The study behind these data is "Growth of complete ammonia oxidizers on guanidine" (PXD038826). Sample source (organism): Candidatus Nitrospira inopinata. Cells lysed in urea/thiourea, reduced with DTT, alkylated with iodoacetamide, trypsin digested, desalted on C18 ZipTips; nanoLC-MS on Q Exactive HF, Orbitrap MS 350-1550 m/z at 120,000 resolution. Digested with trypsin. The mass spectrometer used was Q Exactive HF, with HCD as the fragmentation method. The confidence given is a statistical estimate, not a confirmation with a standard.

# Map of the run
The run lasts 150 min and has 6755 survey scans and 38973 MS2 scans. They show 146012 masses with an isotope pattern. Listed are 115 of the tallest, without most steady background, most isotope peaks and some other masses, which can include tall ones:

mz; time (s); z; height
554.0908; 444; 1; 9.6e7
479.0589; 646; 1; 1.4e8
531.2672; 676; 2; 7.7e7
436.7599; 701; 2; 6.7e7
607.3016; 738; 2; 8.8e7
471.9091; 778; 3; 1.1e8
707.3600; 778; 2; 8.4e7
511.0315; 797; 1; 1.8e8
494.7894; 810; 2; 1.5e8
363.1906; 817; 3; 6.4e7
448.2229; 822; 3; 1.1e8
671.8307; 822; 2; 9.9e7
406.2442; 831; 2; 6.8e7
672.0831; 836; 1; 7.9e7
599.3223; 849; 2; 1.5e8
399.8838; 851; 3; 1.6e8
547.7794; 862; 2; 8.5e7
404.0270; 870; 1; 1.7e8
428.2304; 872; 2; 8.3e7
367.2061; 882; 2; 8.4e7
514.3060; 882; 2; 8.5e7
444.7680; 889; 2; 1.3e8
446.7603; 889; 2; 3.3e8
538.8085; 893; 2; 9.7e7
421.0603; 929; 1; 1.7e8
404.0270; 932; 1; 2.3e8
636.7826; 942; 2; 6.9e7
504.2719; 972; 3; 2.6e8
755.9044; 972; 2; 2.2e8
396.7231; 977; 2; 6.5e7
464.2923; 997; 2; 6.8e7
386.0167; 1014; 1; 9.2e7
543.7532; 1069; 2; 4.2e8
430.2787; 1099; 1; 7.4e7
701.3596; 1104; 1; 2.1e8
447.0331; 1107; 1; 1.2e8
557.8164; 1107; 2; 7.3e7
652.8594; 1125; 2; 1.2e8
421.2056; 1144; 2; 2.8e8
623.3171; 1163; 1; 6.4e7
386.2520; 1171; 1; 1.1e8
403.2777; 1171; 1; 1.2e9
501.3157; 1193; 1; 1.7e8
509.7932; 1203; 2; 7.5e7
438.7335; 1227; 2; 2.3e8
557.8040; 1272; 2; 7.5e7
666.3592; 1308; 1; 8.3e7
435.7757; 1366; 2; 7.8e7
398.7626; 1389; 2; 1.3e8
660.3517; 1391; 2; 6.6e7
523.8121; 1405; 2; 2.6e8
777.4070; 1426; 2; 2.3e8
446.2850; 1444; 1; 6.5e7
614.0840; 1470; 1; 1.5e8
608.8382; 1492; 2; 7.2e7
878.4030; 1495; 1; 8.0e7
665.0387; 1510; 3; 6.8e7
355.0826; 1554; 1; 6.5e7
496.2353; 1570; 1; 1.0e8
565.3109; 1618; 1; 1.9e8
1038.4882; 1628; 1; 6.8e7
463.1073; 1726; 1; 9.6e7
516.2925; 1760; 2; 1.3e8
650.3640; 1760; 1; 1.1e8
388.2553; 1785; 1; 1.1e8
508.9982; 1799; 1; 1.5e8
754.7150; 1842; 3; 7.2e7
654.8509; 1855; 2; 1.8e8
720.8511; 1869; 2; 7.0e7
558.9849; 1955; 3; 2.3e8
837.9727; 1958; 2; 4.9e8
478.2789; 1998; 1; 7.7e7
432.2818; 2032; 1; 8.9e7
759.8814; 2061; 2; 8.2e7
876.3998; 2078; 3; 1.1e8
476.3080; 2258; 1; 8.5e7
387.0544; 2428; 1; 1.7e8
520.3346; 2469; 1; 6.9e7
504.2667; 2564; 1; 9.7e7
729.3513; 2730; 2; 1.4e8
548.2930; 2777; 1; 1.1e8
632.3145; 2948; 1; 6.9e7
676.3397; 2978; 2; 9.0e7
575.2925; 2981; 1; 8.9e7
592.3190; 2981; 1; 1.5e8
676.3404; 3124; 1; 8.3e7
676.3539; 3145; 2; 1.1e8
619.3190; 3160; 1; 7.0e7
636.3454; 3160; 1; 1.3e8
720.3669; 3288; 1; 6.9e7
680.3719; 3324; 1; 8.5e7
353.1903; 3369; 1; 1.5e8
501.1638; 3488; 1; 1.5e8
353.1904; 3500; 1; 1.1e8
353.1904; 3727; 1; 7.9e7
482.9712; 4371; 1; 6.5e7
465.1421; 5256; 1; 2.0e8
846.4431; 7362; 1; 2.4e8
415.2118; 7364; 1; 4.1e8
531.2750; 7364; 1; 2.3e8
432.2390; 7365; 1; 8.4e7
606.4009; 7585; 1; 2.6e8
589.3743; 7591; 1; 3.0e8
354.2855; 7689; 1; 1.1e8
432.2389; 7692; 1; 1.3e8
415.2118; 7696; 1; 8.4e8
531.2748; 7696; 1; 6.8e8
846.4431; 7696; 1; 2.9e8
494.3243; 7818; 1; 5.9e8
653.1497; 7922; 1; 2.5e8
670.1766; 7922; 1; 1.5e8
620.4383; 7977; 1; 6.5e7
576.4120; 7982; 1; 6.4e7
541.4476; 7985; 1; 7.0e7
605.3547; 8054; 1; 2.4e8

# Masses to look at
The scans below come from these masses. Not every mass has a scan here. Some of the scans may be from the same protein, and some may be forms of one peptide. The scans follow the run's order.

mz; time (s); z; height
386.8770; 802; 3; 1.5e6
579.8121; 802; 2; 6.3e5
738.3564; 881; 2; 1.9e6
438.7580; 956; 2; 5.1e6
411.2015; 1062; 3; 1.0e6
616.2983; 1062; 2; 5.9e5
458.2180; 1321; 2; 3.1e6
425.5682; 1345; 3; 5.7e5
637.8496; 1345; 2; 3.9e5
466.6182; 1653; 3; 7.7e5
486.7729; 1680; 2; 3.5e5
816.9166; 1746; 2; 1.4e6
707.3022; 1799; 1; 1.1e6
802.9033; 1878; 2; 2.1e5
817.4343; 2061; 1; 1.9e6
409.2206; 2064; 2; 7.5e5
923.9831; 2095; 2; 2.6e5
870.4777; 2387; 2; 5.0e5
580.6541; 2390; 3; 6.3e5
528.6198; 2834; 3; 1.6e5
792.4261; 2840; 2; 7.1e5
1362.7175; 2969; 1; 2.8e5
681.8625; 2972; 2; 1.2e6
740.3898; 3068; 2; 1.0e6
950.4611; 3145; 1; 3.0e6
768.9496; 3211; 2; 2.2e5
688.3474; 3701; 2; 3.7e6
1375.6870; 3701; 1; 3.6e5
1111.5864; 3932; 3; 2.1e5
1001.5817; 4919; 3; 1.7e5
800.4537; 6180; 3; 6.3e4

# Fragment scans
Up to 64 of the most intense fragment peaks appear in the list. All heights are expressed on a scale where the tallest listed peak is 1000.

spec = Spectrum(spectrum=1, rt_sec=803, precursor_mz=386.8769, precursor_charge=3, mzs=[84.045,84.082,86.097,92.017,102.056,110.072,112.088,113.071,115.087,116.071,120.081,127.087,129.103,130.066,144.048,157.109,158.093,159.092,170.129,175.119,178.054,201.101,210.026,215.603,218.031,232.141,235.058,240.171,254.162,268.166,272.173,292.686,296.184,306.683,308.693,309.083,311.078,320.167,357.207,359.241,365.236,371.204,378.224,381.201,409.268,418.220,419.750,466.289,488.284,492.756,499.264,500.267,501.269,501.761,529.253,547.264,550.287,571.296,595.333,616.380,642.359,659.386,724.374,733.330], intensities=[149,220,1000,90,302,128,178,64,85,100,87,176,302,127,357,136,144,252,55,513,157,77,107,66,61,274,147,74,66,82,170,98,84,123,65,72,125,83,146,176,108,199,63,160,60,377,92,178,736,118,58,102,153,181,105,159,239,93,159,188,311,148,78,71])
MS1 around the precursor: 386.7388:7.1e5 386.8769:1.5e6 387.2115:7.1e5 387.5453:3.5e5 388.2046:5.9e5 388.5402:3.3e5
Peak identities:
* 175.12 = y1
* 232.14 = y2
* 418.22 = y3
* 547.26 = y4
* 733.33 = y6
* 501.76 = y8^2
* 157.11 = b2^2
* 306.68 = b5^2
* 371.20 = b6^2
* 492.76 = b8^2
* 158.09 = y1-NH3
* 201.10 = y3-NH3^2
* 529.25 = y4-H2O
* 296.18 = b2-NH3
* 409.27 = b3-NH3
* 466.29 = b4-NH3
* 595.33 = b5-NH3
* 724.37 = b6-NH3
* 381.20 = p-NH3^3
* 84.05 = immonium E-H2O
* 86.10 = immonium L/I
* 102.06 = immonium E
* 112.09 = immonium R-NH3
* 159.09 = immonium W
Suggested sequence: RRLGEEWGR [very strong, 99%]
Protein: HD/PDEase domain-containing protein (NITINOP_3143, A0A0S4KUM5, Candidatus Nitrospira)

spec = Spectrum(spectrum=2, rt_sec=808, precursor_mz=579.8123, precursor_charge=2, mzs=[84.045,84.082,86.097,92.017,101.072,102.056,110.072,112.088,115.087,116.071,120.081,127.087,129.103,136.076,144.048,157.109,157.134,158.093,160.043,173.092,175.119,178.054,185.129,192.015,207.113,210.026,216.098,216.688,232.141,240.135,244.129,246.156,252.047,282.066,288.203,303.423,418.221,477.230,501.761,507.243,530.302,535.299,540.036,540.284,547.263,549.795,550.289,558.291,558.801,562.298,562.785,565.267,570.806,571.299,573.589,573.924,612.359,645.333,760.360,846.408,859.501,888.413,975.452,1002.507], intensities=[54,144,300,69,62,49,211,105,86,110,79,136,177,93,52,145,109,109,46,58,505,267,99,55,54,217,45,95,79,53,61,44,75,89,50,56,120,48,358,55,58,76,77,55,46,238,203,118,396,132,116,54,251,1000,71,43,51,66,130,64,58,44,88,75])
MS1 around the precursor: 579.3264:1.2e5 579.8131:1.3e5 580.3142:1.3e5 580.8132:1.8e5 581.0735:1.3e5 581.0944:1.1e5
Same neutral mass as scan 1, at another charge and at about the same time. Recurring here: scan 1's y1, y2, y3, y4 and y8^2.
Peak identities:
* 175.12 = y1
* 232.14 = y2
* 418.22 = y3
* 547.26 = y4
* 846.41 = y7
* 1002.51 = y8
* 501.76 = y8^2
* 612.36 = b5
* 157.11 = y1-H2O
* 158.09 = y1-NH3
* 570.81 = p-H2O^2
* 571.30 = p-NH3^2
* 84.05 = immonium E-H2O
* 86.10 = immonium L/I
* 102.06 = immonium E
* 112.09 = immonium R-NH3
Suggested sequence: RRLGEEWGR [very strong, 98%]
Protein: HD/PDEase domain-containing protein (NITINOP_3143, A0A0S4KUM5, Candidatus Nitrospira)

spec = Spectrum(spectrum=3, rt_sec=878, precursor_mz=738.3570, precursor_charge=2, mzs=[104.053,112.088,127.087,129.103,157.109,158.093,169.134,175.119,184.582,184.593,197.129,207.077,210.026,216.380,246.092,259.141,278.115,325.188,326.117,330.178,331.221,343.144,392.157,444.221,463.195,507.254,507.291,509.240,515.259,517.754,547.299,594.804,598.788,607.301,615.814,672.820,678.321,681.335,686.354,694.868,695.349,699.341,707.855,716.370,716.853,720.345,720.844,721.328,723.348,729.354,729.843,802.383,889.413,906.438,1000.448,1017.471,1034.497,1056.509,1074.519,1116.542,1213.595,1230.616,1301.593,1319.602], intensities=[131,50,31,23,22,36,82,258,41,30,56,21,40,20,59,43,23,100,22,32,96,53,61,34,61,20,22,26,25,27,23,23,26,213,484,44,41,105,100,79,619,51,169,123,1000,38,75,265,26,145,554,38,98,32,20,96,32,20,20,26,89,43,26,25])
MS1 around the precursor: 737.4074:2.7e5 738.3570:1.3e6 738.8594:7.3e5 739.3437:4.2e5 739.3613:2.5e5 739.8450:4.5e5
Peak identities:
* 175.12 = y1
* 331.22 = y2
* 547.30 = y4
* 906.44 = y8
* 1034.50 = y9
* 517.75 = y9^2
* 1230.62 = y11
* 615.81 = y11^2
* 681.34 = y12^2
* 246.09 = b2
* 343.14 = b3
* 1301.59 = b12
* 157.11 = y1-H2O
* 158.09 = y1-NH3
* 802.38 = y7-NH3
* 889.41 = y8-NH3
* 1017.47 = y9-NH3
* 509.24 = y9-NH3^2
* 1116.54 = y10-NH3
* 1213.60 = y11-NH3
* 607.30 = y11-NH3^2
* 672.82 = y12-NH3^2
* 729.35 = p-H2O^2
* 729.84 = p-NH3^2
* 169.13 = int(PV-CO)
* 197.13 = int(PV)
* 325.19 = int(PVQ)
* 104.05 = immonium M
* 112.09 = immonium R-NH3
Suggested sequence: (carb)-AMPVQSGSQSERR [strong, 85%]
Protein: Transcriptional regulatory protein ZraR (zraR, A0A0S4KXT5, Candidatus Nitrospira)

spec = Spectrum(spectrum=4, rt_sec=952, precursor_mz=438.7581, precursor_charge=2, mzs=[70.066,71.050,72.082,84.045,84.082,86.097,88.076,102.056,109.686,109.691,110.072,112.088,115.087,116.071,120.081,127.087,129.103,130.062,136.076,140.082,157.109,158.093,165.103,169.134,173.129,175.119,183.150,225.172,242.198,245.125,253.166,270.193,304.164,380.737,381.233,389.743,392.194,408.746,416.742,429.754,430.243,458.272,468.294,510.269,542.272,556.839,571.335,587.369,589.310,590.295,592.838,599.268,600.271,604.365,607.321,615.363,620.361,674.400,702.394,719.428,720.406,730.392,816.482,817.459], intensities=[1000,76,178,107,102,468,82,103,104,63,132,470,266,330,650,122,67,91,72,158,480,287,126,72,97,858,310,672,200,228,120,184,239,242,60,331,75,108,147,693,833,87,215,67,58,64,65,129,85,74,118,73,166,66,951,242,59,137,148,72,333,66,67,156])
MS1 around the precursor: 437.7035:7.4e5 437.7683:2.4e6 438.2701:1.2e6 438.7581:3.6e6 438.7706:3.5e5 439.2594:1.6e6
Peak identities:
* 175.12 = y1
* 510.27 = y4
* 607.32 = y5
* 304.16 = y5^2
* 720.41 = y6
* 270.19 = b2
* 468.29 = b4
* 615.36 = b5
* 702.39 = b6
* 157.11 = y1-H2O
* 158.09 = y1-NH3
* 245.13 = y2-NH3
* 392.19 = y3-NH3
* 589.31 = y5-H2O
* 590.30 = y5-NH3
* 253.17 = b2-NH3
* 242.20 = a2
* 587.37 = a5
* 674.40 = a6
* 429.75 = p-H2O^2
* 430.24 = p-NH3^2
* 70.07 = immonium P
* 86.10 = immonium L/I
* 112.09 = immonium R-NH3
* 120.08 = immonium F
Suggested sequence: RIPTFSR [very strong, 99%]
Protein: Putative agmatinase 2 (speB, A0A0S4KUT0, Candidatus Nitrospira)

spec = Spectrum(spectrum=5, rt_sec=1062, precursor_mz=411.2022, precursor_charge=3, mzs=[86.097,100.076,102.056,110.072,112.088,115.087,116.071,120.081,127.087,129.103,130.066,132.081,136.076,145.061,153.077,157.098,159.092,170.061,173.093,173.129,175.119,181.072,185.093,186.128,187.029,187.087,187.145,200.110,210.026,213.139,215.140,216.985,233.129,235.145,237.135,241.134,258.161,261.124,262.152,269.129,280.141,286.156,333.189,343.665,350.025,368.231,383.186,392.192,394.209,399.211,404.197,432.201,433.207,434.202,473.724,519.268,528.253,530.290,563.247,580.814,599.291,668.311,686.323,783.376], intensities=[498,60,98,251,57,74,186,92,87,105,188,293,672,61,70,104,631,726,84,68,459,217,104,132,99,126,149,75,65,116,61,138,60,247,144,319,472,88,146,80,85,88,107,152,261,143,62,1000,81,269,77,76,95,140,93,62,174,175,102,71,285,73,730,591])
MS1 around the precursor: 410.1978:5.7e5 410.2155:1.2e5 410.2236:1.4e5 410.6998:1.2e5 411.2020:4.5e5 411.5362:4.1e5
Peak identities:
* 175.12 = y1
* 262.15 = y2
* 399.21 = y3
* 200.11 = y3^2
* 528.25 = y4
* 599.29 = y5
* 686.32 = y6
* 343.67 = y6^2
* 783.38 = y7
* 392.19 = y7^2
* 473.72 = y8^2
* 286.16 = b2
* 668.31 = y6-H2O
* 383.19 = y7-H2O^2
* 258.16 = a2
* 157.10 = int(PS-CO)
* 185.09 = int(PS)
* 233.13 = int(YP-CO)
* 261.12 = int(YP)
* 102.06 = immonium E
* 110.07 = immonium H
* 112.09 = immonium R-NH3
* 136.08 = immonium Y
* 159.09 = immonium W
Suggested sequence: WVYPSAEHSR [very strong, 99%]
Protein: HD/PDEase domain-containing protein (NITINOP_3143, A0A0S4KUM5, Candidatus Nitrospira)

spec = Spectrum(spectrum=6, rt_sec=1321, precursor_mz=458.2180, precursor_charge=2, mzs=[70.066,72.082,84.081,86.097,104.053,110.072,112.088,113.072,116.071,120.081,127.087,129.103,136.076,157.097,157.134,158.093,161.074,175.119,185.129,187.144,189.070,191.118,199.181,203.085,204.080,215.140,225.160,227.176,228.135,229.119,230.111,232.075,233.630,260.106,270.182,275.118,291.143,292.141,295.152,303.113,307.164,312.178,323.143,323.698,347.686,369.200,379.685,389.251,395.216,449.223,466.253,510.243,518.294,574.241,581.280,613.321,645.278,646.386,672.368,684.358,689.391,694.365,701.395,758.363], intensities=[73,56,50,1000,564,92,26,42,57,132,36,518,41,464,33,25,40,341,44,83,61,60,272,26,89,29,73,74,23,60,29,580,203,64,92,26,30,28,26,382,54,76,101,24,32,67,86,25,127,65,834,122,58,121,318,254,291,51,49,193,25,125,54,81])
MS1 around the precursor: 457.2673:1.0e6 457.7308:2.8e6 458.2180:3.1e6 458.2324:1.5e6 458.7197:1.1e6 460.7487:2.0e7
Peak identities:
* 175.12 = y1
* 312.18 = y2
* 369.20 = y3
* 466.25 = y4
* 233.63 = y4^2
* 613.32 = y5
* 307.16 = y5^2
* 684.36 = y6
* 232.08 = b2
* 303.11 = b3
* 158.09 = y1-NH3
* 295.15 = y2-NH3
* 449.22 = y4-NH3
* 204.08 = a2
* 275.12 = a3
* 203.09 = int(MA)
* 292.14 = int(PGH)
* 70.07 = immonium P
* 104.05 = immonium M
* 110.07 = immonium H
* 112.09 = immonium R-NH3
* 120.08 = immonium F
Suggested sequence: (carb)-GMAFPGHR [strong, 90%]
Protein: HD/PDEase domain-containing protein (NITINOP_3143, A0A0S4KUM5, Candidatus Nitrospira)

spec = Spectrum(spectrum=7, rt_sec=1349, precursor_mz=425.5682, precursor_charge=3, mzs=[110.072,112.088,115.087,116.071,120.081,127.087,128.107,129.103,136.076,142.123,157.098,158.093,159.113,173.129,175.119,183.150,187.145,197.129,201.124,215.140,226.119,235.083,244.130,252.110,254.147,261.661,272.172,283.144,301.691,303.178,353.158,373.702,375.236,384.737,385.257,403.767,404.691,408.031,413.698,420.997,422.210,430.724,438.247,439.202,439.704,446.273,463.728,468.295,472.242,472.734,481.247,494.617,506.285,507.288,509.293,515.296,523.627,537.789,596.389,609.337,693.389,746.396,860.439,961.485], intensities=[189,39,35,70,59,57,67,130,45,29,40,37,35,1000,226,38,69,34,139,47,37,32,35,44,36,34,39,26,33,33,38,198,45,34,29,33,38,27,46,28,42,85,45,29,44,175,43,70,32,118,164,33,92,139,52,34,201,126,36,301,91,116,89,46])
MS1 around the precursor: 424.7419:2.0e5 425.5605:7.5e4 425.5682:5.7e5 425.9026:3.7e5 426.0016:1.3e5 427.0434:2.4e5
Peak identities:
* 175.12 = y1
* 375.24 = y3
* 446.27 = y4
* 609.34 = y5
* 746.40 = y6
* 373.70 = y6^2
* 860.44 = y7
* 430.72 = y7^2
* 961.49 = y8
* 481.25 = y8^2
* 537.79 = y9^2
* 201.12 = b2
* 158.09 = y1-NH3
* 422.21 = y7-NH3^2
* 472.24 = y8-H2O^2
* 472.73 = y8-NH3^2
* 173.13 = a2
* 187.15 = int(IT-CO)
* 197.13 = int(IT-H2O)
* 215.14 = int(IT)
* 252.11 = int(NH)
* 353.16 = int(TNH)
* 110.07 = immonium H
* 112.09 = immonium R-NH3
* 136.08 = immonium Y
Suggested sequence: SIITNHYASLR [very strong, 99%]
Protein: Putative Peptidase, M28 family (NITINOP_3263, A0A0S4L0E9, Candidatus Nitrospira)

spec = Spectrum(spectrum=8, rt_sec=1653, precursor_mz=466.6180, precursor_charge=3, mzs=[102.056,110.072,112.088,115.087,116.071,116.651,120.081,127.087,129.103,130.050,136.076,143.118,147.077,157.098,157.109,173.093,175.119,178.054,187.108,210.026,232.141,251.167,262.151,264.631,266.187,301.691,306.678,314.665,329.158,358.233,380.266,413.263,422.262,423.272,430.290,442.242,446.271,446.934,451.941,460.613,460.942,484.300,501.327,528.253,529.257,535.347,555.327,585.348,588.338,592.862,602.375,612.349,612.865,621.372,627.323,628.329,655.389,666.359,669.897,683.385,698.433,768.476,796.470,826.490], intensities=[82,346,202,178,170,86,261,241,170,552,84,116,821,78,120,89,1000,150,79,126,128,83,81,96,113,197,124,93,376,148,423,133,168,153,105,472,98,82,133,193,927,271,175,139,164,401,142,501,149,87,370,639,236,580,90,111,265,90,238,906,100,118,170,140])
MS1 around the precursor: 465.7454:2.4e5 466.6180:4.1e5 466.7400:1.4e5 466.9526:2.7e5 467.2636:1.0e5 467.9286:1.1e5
Peak identities:
* 175.12 = y1
* 430.29 = y3
* 501.33 = y4
* 251.17 = y4^2
* 602.38 = y5
* 301.69 = y5^2
* 358.23 = y6^2
* 422.26 = y8^2
* 535.35 = y10^2
* 592.86 = y11^2
* 621.37 = y12^2
* 329.16 = b3
* 442.24 = b4
* 555.33 = b5
* 612.35 = b6
* 306.68 = b6^2
* 683.39 = b7
* 796.47 = b8
* 157.11 = y1-H2O
* 413.26 = y3-NH3
* 484.30 = y4-NH3
* 585.35 = y5-NH3
* 698.43 = y6-NH3
* 826.49 = y8-NH3
* 666.36 = b7-NH3
* 655.39 = a7
* 768.48 = a8
* 460.61 = p-H2O^3
* 460.94 = p-NH3^3
* 173.09 = int(TA)
* 112.09 = immonium R-NH3
Suggested sequence: RGDLIGAITAVRR [very strong, 99%]
Protein: 50S ribosomal protein L7/L12 (NITINOP_0598, A0A0S4KNK9, Candidatus Nitrospira)

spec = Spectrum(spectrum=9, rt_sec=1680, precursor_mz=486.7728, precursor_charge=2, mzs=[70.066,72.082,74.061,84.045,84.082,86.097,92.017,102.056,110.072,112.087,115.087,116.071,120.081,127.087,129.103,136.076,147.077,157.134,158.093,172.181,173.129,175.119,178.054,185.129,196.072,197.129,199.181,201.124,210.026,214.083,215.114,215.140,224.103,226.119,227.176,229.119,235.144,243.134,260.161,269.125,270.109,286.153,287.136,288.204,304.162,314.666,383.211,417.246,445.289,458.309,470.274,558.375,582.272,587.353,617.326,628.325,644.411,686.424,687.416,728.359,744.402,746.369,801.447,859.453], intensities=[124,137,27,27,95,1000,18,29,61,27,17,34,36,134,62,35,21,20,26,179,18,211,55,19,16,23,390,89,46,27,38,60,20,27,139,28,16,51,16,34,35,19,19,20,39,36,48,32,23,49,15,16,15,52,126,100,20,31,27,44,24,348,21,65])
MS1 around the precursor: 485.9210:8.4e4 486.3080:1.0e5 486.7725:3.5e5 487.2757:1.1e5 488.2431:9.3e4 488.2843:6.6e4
Peak identities:
* 175.12 = y1
* 304.16 = y2
* 417.25 = y3
* 617.33 = y5
* 746.37 = y6
* 859.45 = y7
* 227.18 = b2
* 158.09 = y1-NH3
* 286.15 = y2-H2O
* 287.14 = y2-NH3
* 470.27 = y4-H2O
* 728.36 = y6-H2O
* 199.18 = a2
* 157.13 = int(AL-CO)
* 185.13 = int(AL)
* 215.14 = int(LE-CO)
* 243.13 = int(LE)
* 84.05 = immonium E-H2O
* 86.10 = immonium L/I
* 102.06 = immonium E
* 112.09 = immonium R-NH3
Suggested sequence: LLEEALER [strong, 90%]
Protein: Transcriptional regulatory protein ZraR (zraR, A0A0S4KXT5, Candidatus Nitrospira)

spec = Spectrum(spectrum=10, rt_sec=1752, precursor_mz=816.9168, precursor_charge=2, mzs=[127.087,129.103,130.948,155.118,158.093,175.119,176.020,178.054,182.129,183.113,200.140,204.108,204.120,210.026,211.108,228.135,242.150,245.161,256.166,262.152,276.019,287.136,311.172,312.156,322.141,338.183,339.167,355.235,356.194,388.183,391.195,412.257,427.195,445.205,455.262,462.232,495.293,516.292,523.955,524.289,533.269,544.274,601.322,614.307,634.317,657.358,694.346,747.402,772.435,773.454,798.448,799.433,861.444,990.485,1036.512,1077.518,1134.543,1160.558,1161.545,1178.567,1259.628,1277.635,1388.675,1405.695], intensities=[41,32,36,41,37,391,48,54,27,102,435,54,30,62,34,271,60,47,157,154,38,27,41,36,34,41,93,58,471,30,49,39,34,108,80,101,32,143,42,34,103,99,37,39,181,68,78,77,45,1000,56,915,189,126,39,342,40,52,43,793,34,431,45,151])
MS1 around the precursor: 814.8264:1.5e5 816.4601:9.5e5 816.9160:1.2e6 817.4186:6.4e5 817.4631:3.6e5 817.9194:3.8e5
Peak identities:
* 175.12 = y1
* 262.15 = y2
* 391.20 = y3
* 462.23 = y4
* 533.27 = y5
* 634.32 = y6
* 747.40 = y7
* 861.44 = y8
* 990.49 = y9
* 1077.52 = y10
* 1178.57 = y11
* 1277.64 = y12
* 1405.70 = y13
* 228.14 = b2
* 356.19 = b3
* 455.26 = b4
* 158.09 = y1-NH3
* 445.21 = y4-NH3
* 1160.56 = y11-H2O
* 1161.55 = y11-NH3
* 1259.63 = y12-H2O
* 1388.68 = y13-NH3
* 694.35 = y13-H2O^2
* 211.11 = b2-NH3
* 338.18 = b3-H2O
* 339.17 = b3-NH3
* 200.14 = a2
* 242.15 = int(LQ)
Suggested sequence: NLQVTSENLTAAESR [very strong, 99%]
Protein: Flagellin (hag, A0A0S4KVJ2, Candidatus Nitrospira)

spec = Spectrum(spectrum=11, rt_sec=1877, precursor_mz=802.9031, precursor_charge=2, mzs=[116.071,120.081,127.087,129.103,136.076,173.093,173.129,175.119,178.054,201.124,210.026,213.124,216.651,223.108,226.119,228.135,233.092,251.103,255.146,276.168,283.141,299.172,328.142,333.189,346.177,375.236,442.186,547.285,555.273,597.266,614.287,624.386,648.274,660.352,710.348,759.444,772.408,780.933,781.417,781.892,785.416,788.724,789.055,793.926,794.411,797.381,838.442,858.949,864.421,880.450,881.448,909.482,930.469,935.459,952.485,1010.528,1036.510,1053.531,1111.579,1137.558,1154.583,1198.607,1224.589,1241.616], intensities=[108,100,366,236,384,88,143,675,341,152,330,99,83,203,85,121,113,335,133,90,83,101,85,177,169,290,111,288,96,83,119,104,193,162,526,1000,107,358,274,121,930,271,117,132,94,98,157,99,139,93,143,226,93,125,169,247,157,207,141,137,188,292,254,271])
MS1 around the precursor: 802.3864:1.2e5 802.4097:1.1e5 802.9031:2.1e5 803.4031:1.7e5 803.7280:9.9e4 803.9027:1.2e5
Peak identities:
* 175.12 = y1
* 276.17 = y2
* 375.24 = y3
* 547.29 = y5
* 710.35 = y6
* 881.45 = y7
* 952.49 = y8
* 1053.53 = y9
* 1154.58 = y10
* 1241.62 = y11
* 251.10 = b2
* 864.42 = y7-NH3
* 935.46 = y8-NH3
* 1036.51 = y9-NH3
* 1137.56 = y10-NH3
* 1224.59 = y11-NH3
* 233.09 = b2-H2O
* 346.18 = b3-H2O
* 223.11 = a2
* 136.08 = immonium Y
Suggested sequence: YSISTTAK(carb)YGDVTR [strong, 90%]
Protein: Ketol-acid reductoisomerase (NADP(+)) (ilvC, A0A0S4KL46, Candidatus Nitrospira)

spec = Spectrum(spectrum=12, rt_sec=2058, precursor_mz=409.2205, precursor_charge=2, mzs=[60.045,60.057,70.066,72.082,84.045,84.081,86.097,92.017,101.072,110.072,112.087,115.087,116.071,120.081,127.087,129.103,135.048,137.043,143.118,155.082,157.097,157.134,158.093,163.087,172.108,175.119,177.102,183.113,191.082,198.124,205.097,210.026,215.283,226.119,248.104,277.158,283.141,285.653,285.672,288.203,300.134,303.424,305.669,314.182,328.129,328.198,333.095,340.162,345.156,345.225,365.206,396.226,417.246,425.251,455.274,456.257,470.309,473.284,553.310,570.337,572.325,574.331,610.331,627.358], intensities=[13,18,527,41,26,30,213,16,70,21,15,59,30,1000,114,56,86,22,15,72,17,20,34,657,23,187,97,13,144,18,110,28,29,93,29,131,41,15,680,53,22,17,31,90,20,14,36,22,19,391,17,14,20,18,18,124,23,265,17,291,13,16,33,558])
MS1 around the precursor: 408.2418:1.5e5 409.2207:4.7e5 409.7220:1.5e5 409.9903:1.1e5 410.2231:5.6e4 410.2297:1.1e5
Peak identities:
* 175.12 = y1
* 288.20 = y2
* 345.23 = y3
* 473.28 = y4
* 570.34 = y5
* 285.67 = y5^2
* 627.36 = y6
* 314.18 = y6^2
* 191.08 = b1
* 248.10 = b2
* 345.16 = b3
* 158.09 = y1-NH3
* 328.20 = y3-NH3
* 455.27 = y4-H2O
* 456.26 = y4-NH3
* 553.31 = y5-NH3
* 277.16 = y5-NH3^2
* 610.33 = y6-NH3
* 305.67 = y6-NH3^2
* 163.09 = a1
* 127.09 = int(GP-CO)
* 155.08 = int(GP)
* 198.12 = int(PQ-CO)
* 226.12 = int(PQ)
* 283.14 = int(GPQ)
* 340.16 = int(GPQG)
* 396.23 = int(PQGI)
* 70.07 = immonium P
* 84.05 = immonium Q-NH3
* 86.10 = immonium L/I
* 101.07 = immonium Q
* 112.09 = immonium R-NH3
* 120.08 = immonium F
Suggested sequence: (carb)-FGPQGIR [strong, 90%]
Protein: Putative agmatinase 2 (speB, A0A0S4KUT0, Candidatus Nitrospira)

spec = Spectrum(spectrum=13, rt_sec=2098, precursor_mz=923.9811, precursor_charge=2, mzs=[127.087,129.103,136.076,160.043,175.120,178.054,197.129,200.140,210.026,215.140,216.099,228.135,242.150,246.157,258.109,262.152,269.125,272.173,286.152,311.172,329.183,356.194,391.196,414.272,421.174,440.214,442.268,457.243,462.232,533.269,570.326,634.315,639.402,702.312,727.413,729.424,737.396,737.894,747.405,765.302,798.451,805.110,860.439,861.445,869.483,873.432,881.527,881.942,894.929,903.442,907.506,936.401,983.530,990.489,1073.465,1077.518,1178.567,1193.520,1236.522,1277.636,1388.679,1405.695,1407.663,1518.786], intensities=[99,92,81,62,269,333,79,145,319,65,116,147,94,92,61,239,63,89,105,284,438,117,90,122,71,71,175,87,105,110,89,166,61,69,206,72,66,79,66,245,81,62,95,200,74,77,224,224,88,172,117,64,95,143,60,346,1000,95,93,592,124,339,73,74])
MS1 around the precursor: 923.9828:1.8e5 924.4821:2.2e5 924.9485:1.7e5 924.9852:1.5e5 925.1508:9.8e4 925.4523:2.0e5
Compared with scan 10, this peptide measures about 214.13 Da heavier. Shared peaks include scan 10's y6, y7, y8, y9, y10, y11, y12 and y13. Moved by the same mass: that scan's b2 to 442.27 (b4 here), b3 to 570.33 (b5 here).
Peak identities:
* 175.12 = y1
* 262.15 = y2
* 391.20 = y3
* 462.23 = y4
* 533.27 = y5
* 634.32 = y6
* 747.41 = y7
* 861.45 = y8
* 990.49 = y9
* 1077.52 = y10
* 1178.57 = y11
* 1277.64 = y12
* 1405.70 = y13
* 1518.79 = y14
* 215.14 = b2
* 329.18 = b3
* 442.27 = b4
* 570.33 = b5
* 1388.68 = y13-NH3
* 197.13 = b2-H2O
* 311.17 = b3-H2O
* 414.27 = a4
* 200.14 = int(NL-CO)
* 216.10 = int(TN)
* 228.14 = int(NL)
* 242.15 = int(LQ)
* 356.19 = int(NLQ)
* 457.24 = int(TNLQ)
Suggested sequence: ITNLQVTSENLTAAESR [very strong, 99%]
Protein: Flagellin (hag, A0A0S4KVJ2, Candidatus Nitrospira)

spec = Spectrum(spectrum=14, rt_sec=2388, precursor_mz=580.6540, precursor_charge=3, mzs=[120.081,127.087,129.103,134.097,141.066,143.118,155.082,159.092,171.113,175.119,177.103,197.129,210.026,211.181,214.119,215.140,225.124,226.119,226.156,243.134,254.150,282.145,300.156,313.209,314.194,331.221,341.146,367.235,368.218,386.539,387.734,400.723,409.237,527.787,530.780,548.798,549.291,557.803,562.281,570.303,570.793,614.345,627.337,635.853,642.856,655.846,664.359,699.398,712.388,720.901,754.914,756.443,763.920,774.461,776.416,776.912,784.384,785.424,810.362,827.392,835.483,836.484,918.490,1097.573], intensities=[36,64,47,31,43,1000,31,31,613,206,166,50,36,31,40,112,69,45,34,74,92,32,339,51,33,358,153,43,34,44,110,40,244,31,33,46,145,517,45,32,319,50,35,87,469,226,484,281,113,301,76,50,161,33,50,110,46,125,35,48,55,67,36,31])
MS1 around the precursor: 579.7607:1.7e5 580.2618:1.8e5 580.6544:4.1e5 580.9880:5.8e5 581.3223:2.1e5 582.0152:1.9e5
Peak identities: none made
Suggested sequence: no peptide assigned

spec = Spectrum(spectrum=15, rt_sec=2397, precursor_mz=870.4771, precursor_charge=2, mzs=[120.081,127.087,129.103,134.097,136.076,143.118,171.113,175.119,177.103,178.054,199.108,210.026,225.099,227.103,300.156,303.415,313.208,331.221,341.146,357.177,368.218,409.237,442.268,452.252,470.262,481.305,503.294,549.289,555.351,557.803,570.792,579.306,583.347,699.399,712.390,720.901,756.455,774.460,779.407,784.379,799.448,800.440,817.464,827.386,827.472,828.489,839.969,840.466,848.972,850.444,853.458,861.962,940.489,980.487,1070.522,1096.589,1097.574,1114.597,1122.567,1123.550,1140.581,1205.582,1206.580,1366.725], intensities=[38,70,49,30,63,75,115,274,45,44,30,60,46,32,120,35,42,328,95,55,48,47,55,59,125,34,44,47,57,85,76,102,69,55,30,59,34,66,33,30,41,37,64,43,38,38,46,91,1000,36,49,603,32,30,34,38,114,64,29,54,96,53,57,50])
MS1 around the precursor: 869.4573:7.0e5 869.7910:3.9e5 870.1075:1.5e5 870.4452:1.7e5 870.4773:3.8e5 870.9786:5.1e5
Peak identities:
* 175.12 = y1
* 331.22 = y2
* 817.46 = y6
* 579.31 = y10^2
* 720.90 = y13^2
* 171.11 = b2
* 300.16 = b3
* 470.26 = b5
* 583.35 = b6
* 313.21 = y2-H2O
* 799.45 = y6-H2O
* 800.44 = y6-NH3
* 1140.58 = y10-NH3
* 570.79 = y10-NH3^2
* 712.39 = y13-NH3^2
* 452.25 = b5-H2O
* 143.12 = a2
* 442.27 = a5
* 555.35 = a6
* 861.96 = p-NH3^2
* 341.15 = int(PGAD)
Suggested sequence: GLELGLPGADSIK(carb)DRR [very weak, 35%]
Protein: Putative agmatinase 2 (speB, A0A0S4KUT0, Candidatus Nitrospira), if the peptide is right

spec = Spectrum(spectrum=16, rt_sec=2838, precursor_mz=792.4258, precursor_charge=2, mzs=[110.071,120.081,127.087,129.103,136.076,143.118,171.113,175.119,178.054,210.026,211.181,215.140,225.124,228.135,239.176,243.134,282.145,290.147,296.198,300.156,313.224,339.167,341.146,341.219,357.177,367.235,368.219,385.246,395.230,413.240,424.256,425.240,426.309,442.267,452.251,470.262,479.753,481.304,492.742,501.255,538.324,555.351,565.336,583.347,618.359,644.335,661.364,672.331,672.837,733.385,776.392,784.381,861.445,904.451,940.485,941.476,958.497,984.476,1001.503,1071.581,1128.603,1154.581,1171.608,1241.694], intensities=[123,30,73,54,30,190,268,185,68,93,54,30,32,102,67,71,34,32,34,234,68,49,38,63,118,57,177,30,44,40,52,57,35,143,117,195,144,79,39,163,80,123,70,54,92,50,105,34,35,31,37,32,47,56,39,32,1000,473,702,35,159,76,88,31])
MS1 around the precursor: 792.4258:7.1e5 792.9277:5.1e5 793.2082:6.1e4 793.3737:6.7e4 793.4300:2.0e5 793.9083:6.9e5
Peak identities:
* 175.12 = y1
* 290.15 = y2
* 661.36 = y5
* 776.39 = y6
* 904.45 = y8
* 1001.50 = y9
* 501.26 = y9^2
* 1171.61 = y11
* 171.11 = b2
* 300.16 = b3
* 413.24 = b4
* 470.26 = b5
* 583.35 = b6
* 644.34 = y5-NH3
* 984.48 = y9-NH3
* 492.74 = y9-NH3^2
* 1154.58 = y11-NH3
* 282.15 = b3-H2O
* 395.23 = b4-H2O
* 452.25 = b5-H2O
* 565.34 = b6-H2O
* 143.12 = a2
* 385.25 = a4
* 442.27 = a5
* 555.35 = a6
* 215.14 = int(LE-CO)
* 225.12 = int(LE-H2O)
* 243.13 = int(LE)
* 341.15 = int(PGAD)
Suggested sequence: GLELGLPGADSIK(carb)DR [strong, 85%]
Protein: Putative agmatinase 2 (speB, A0A0S4KUT0, Candidatus Nitrospira)

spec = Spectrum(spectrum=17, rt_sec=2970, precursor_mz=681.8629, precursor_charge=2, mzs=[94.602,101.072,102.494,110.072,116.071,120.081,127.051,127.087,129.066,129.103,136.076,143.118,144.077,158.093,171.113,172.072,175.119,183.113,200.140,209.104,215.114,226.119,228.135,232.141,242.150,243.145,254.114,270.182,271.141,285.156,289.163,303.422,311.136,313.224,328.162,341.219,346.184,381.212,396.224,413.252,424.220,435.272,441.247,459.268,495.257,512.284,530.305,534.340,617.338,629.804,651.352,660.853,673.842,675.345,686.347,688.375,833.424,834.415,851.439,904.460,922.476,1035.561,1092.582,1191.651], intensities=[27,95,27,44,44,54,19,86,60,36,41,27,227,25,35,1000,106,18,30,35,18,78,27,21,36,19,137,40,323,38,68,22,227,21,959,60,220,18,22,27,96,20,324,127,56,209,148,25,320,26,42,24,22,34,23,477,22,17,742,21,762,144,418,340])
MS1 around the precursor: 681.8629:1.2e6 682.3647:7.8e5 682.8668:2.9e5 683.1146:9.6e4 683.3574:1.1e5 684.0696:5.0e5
Peak identities:
* 175.12 = y1
* 232.14 = y2
* 289.16 = y3
* 346.18 = y4
* 459.27 = y5
* 530.31 = y6
* 617.34 = y7
* 688.38 = y8
* 851.44 = y9
* 922.48 = y10
* 1035.56 = y11
* 1092.58 = y12
* 1191.65 = y13
* 172.07 = b1
* 271.14 = b2
* 328.16 = b3
* 441.25 = b4
* 512.28 = b5
* 675.35 = b6
* 833.42 = b8
* 904.46 = b9
* 158.09 = y1-NH3
* 215.11 = y2-NH3
* 834.42 = y9-NH3
* 254.11 = b2-NH3
* 311.14 = b3-NH3
* 424.22 = b4-NH3
* 495.26 = b5-NH3
* 144.08 = a1
* 243.15 = a2
* 413.25 = a4
* 143.12 = int(GL-CO)
* 171.11 = int(GL)
* 228.14 = int(IGG)
* 242.15 = int(GLA)
* 270.18 = int(VGL)
* 285.16 = int(IGGG)
* 341.22 = int(VGLA)
* 101.07 = immonium Q
* 136.08 = immonium Y
Suggested sequence: (carb)-QVGLAYASAIGGGR [strong, 90%]
Protein: Ketol-acid reductoisomerase (NADP(+)) (ilvC, A0A0S4KL46, Candidatus Nitrospira)

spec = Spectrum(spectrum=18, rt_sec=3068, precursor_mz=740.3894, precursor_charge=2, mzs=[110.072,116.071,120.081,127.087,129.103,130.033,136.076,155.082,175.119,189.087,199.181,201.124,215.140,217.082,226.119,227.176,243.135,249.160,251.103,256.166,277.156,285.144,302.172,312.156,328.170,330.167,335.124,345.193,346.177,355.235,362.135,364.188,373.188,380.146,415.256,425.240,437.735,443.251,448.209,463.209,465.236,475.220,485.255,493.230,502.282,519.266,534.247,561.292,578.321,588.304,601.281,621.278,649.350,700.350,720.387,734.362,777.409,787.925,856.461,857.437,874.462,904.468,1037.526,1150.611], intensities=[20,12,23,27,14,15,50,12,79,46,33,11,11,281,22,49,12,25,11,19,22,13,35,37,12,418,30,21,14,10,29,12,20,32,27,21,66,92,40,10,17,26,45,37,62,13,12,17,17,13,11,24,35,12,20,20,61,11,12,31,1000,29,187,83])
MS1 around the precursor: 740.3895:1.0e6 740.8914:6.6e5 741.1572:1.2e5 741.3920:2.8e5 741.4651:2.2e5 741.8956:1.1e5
Peak identities:
* 175.12 = y1
* 502.28 = y4
* 649.35 = y5
* 720.39 = y6
* 777.41 = y7
* 874.46 = y8
* 437.74 = y8^2
* 1037.53 = y9
* 519.27 = y9^2
* 1150.61 = y10
* 217.08 = b2
* 330.17 = b3
* 443.25 = b4
* 485.26 = y4-NH3
* 857.44 = y8-NH3
* 312.16 = b3-H2O
* 425.24 = b4-H2O
* 588.30 = b5-H2O
* 189.09 = a2
* 302.17 = a3
* 415.26 = a4
* 127.09 = int(PG-CO)
* 155.08 = int(PG)
* 199.18 = int(IL-CO)
* 215.14 = int(EI-CO)
* 226.12 = int(PGA)
* 227.18 = int(IL)
* 243.14 = int(EI)
* 249.16 = int(LY-CO)
* 277.16 = int(LY)
* 328.17 = int(PMV)
* 373.19 = int(PGAF)
* 601.28 = int(PGAFPM)
* 120.08 = immonium F
* 136.08 = immonium Y
Suggested sequence: SEILYPGAFPMVR [very strong, 99%]
Protein: TIGR00266 family protein (NITINOP_0215, A0A0S4KLF1, Candidatus Nitrospira)

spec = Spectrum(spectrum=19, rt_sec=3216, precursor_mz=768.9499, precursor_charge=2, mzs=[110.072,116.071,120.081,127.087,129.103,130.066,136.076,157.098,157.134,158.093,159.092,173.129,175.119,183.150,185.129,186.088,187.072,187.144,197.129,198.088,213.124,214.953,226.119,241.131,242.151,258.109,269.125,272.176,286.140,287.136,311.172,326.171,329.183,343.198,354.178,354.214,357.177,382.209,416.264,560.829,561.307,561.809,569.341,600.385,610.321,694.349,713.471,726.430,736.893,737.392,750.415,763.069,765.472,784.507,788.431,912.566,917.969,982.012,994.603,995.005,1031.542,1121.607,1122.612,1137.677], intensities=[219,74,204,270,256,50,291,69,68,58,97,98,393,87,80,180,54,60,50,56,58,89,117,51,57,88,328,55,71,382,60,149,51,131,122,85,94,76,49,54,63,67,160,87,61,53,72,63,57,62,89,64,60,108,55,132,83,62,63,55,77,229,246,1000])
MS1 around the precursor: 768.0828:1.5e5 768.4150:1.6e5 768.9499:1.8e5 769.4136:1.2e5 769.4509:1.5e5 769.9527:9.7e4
Peak identities:
* 175.12 = y1
* 416.26 = y3
* 600.39 = y5
* 713.47 = y6
* 784.51 = y7
* 912.57 = y8
* 1137.68 = y10
* 569.34 = y10^2
* 186.09 = b2
* 287.14 = b3
* 560.83 = y10-NH3^2
* 269.13 = b3-H2O
* 382.21 = b4-H2O
* 158.09 = a2
* 311.17 = int(NTL-H2O)
* 329.18 = int(NTL)
* 354.18 = int(PQQ)
Suggested sequence: ANTLPQQALALLQR [very strong, 99%]
Protein: Flagellin (hag, A0A0S4KVJ2, Candidatus Nitrospira)

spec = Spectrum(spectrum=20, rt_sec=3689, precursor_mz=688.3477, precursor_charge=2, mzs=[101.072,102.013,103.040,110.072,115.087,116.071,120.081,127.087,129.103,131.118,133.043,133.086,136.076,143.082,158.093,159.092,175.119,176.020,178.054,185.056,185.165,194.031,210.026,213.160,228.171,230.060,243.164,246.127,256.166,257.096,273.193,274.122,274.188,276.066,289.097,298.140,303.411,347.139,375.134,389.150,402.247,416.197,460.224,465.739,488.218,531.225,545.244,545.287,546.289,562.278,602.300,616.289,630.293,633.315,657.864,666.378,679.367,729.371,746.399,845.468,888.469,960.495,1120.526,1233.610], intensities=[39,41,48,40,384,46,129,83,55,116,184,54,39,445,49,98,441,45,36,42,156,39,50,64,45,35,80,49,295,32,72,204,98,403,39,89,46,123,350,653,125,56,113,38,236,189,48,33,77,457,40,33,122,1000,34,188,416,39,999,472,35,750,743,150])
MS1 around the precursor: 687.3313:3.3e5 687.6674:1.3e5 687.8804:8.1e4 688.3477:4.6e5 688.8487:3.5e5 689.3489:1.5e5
Peak identities:
* 175.12 = y1
* 274.19 = y2
* 402.25 = y3
* 562.28 = y4
* 633.32 = y5
* 746.40 = y6
* 845.47 = y7
* 960.50 = y8
* 1120.53 = y9
* 1233.61 = y10
* 143.08 = b1
* 256.17 = b2
* 416.20 = b3
* 531.23 = b4
* 630.29 = b5
* 158.09 = y1-NH3
* 616.29 = y5-NH3
* 729.37 = y6-NH3
* 115.09 = a1
* 228.17 = a2
* 602.30 = a5
* 185.17 = int(VL-CO)
* 213.16 = int(VL)
* 246.13 = int(IC(cam)-CO)
* 274.12 = int(IC(cam))
* 276.07 = int(C(cam)D)
* 289.10 = int(C(cam)Q)
* 375.13 = int(C(cam)DV)
* 389.15 = int(IC(cam)D)
* 488.22 = int(IC(cam)DV)
* 101.07 = immonium Q
* 133.04 = immonium C(cam)
Suggested sequence: (carb)-VIC(cam)DVLAC(cam)QVR [strong, 90%]
Protein: Putative agmatinase 2 (speB, A0A0S4KUT0, Candidatus Nitrospira)

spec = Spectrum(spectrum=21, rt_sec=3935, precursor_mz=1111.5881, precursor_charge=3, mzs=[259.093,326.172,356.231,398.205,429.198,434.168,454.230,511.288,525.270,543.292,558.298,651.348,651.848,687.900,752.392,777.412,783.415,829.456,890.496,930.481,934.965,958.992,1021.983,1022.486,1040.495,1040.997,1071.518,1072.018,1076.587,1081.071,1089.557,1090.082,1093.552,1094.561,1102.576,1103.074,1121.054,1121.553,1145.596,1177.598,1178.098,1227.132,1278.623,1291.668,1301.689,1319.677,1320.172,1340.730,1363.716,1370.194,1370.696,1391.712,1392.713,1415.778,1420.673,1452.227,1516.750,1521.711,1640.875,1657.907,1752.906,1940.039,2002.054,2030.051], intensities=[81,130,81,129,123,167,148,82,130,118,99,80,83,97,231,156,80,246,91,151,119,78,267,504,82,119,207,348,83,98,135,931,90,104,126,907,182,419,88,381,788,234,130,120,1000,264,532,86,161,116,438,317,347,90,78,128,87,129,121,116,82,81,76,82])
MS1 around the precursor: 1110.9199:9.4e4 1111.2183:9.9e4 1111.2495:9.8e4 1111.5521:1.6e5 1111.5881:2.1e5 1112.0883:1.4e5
Peak identities:
* 777.41 = y7
* 890.50 = y8
* 1076.59 = y9
* 1301.69 = y12
* 651.35 = y12^2
* 558.30 = b6
* 783.42 = b9
* 930.48 = b10
* 1093.55 = b11
* 1278.62 = b13
* 1391.71 = b14
* 1363.72 = a14
* 651.85 = y12^2 13C
* 1094.56 = b11 13C
* 1392.71 = b14 13C
Suggested sequence: RGVTGSPGAFYGQLPLDQAIPGAWISTTLAER as its M+3 isotope [strong, 85%]
Protein: Putative Peptidase, M28 family (NITINOP_3263, A0A0S4L0E9, Candidatus Nitrospira)

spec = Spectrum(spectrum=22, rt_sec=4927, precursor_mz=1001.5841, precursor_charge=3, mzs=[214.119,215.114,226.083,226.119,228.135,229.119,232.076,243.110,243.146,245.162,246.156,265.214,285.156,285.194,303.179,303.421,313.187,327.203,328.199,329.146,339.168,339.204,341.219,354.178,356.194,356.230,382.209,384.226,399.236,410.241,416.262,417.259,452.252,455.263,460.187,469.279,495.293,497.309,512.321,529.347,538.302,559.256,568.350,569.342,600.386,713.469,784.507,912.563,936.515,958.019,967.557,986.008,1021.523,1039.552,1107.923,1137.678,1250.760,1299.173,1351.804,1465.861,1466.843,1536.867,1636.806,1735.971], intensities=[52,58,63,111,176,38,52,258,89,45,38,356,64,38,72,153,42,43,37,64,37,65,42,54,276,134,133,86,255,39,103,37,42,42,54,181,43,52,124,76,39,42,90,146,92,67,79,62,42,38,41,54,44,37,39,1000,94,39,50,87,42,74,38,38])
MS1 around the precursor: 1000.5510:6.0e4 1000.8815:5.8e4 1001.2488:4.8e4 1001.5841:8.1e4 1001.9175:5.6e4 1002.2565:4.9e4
Peak identities:
* 303.18 = y2
* 416.26 = y3
* 529.35 = y4
* 600.39 = y5
* 713.47 = y6
* 784.51 = y7
* 912.56 = y8
* 1137.68 = y10
* 569.34 = y10^2
* 1250.76 = y11
* 1351.80 = y12
* 1735.97 = y16
* 243.11 = b2
* 356.19 = b3
* 469.28 = b4
* 568.35 = b5
* 967.56 = b9
* 1536.87 = b15
* 399.24 = y3-NH3
* 512.32 = y4-NH3
* 226.08 = b2-NH3
* 339.17 = b3-NH3
* 452.25 = b4-NH3
* 215.11 = a2
* 328.20 = a3
* 226.12 = int(PQ)
* 228.14 = int(VQ)
* 313.19 = int(LAQ)
* 339.20 = int(LPQ)
* 341.22 = int(LVQ)
* 354.18 = int(PQQ)
* 384.23 = int(LAQA)
* 538.30 = int(PQQAL)
Suggested sequence: NQILVQTGISVLAQANTLPQQALALLQR as its M+1 isotope [very strong, 98%]
Protein: Flagellin (hag, A0A0S4KVJ2, Candidatus Nitrospira)

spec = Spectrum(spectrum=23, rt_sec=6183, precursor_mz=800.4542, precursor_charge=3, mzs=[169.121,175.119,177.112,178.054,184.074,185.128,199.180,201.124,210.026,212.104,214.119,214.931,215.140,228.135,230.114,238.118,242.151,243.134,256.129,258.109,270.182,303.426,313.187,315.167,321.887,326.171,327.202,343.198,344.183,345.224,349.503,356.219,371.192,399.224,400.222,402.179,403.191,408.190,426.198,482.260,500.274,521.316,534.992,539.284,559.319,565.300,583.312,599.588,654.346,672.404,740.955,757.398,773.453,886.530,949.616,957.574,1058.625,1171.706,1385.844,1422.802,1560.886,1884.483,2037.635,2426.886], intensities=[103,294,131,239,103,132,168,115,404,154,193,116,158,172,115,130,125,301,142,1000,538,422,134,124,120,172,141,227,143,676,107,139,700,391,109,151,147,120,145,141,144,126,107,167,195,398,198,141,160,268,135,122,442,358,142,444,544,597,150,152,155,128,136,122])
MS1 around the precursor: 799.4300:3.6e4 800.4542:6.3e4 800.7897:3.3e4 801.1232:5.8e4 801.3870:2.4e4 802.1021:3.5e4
Peak identities:
* 175.12 = y1
* 345.22 = y3
* 559.32 = y5
* 672.40 = y6
* 773.45 = y7
* 886.53 = y8
* 957.57 = y9
* 1058.63 = y10
* 1171.71 = y11
* 1385.84 = y13
* 270.18 = b2
* 399.22 = b3
* 500.27 = b4
* 482.26 = b4-H2O
* 583.31 = b5-H2O
* 654.35 = b6-H2O
* 238.12 = int(PAS-H2O)
* 256.13 = int(PAS)
* 326.17 = int(LET-H2O)
* 344.18 = int(LET)
* 371.19 = int(TTAP)
Suggested sequence: (carb)-LLETTAPASSTILTALTIVDGIR [strong, 85%]
Protein: Transcriptional regulatory protein ZraR (zraR, A0A0S4KXT5, Candidatus Nitrospira)

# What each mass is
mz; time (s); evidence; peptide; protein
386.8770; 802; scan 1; RRLGEEWGR; HD/PDEase domain-containing protein (A0A0S4KUM5)
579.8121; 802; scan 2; RRLGEEWGR; HD/PDEase domain-containing protein (A0A0S4KUM5)
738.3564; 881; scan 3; (carb)-AMPVQSGSQSERR; zraR
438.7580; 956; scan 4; RIPTFSR; speB
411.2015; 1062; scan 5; WVYPSAEHSR; HD/PDEase domain-containing protein (A0A0S4KUM5)
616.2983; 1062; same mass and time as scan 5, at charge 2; WVYPSAEHSR; HD/PDEase domain-containing protein (A0A0S4KUM5)
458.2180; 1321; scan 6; (carb)-GMAFPGHR; HD/PDEase domain-containing protein (A0A0S4KUM5)
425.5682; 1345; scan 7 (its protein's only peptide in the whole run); SIITNHYASLR; Putative Peptidase, M28 family (A0A0S4L0E9) (rests on one peptide)
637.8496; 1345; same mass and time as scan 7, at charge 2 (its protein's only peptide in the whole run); SIITNHYASLR; Putative Peptidase, M28 family (A0A0S4L0E9) (rests on one peptide)
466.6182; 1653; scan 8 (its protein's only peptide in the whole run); RGDLIGAITAVRR; 50S ribosomal protein L7/L12 (A0A0S4KNK9) (rests on one peptide)
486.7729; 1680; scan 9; LLEEALER; zraR
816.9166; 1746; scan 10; NLQVTSENLTAAESR; hag
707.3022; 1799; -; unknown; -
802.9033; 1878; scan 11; YSISTTAK(carb)YGDVTR; ilvC
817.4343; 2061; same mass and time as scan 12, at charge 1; (carb)-FGPQGIR; speB
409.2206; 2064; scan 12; (carb)-FGPQGIR; speB
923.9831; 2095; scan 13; ITNLQVTSENLTAAESR; hag
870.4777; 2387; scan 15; GLELGLPGADSIK(carb)DRR (only a guess); speB, if the peptide is right
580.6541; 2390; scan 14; unknown; -
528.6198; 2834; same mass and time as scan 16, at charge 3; GLELGLPGADSIK(carb)DR; speB
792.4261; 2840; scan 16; GLELGLPGADSIK(carb)DR; speB
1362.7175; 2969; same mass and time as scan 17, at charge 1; (carb)-QVGLAYASAIGGGR; ilvC
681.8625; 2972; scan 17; (carb)-QVGLAYASAIGGGR; ilvC
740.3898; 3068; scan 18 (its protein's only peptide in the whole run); SEILYPGAFPMVR; TIGR00266 family protein (A0A0S4KLF1) (rests on one peptide)
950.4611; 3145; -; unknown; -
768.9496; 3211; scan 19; ANTLPQQALALLQR; hag
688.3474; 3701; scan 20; (carb)-VIC(cam)DVLAC(cam)QVR; speB
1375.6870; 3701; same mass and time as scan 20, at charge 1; (carb)-VIC(cam)DVLAC(cam)QVR; speB
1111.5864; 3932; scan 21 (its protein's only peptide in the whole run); RGVTGSPGAFYGQLPLDQAIPGAWISTTLAER as its M+3 isotope; Putative Peptidase, M28 family (A0A0S4L0E9) (rests on one peptide)
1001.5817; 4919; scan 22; NQILVQTGISVLAQANTLPQQALALLQR as its M+1 isotope; hag
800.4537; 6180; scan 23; (carb)-LLETTAPASSTILTALTIVDGIR; zraR

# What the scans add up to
- Scans 1, 2, 5 and 6: 3 peptides of HD/PDEase domain-containing protein (NITINOP_3143, A0A0S4KUM5, Candidatus Nitrospira). These scans cover residues 64-73, 332-340 and 364-371 of its 472 residues.
- Scans 3, 9 and 23: 3 peptides of Transcriptional regulatory protein ZraR (zraR, A0A0S4KXT5, Candidatus Nitrospira). These scans cover residues 18-40, 381-393 and 410-417 of its 445 residues.
- Scans 4, 12, 16 and 20: 4 peptides of Putative agmatinase 2 (speB, A0A0S4KUT0, Candidatus Nitrospira). These scans cover residues 43-64, 112-118 and 362-372 of its 382 residues. Scan 15 may belong here too.
- Scans 7 and 21: 2 peptides of Putative Peptidase, M28 family (NITINOP_3263, A0A0S4L0E9, Candidatus Nitrospira). These scans cover residues 232-263 and 291-301 of its 510 residues.
- Scans 10, 13, 19 and 22: 4 peptides of Flagellin (hag, A0A0S4KVJ2, Candidatus Nitrospira). These scans cover residues 216-232 and 248-275 of its 275 residues.
- Scans 11 and 17: 2 peptides of Ketol-acid reductoisomerase (NADP(+)) (ilvC, A0A0S4KL46, Candidatus Nitrospira). These scans cover residues 161-174 and 247-260 of its 337 residues.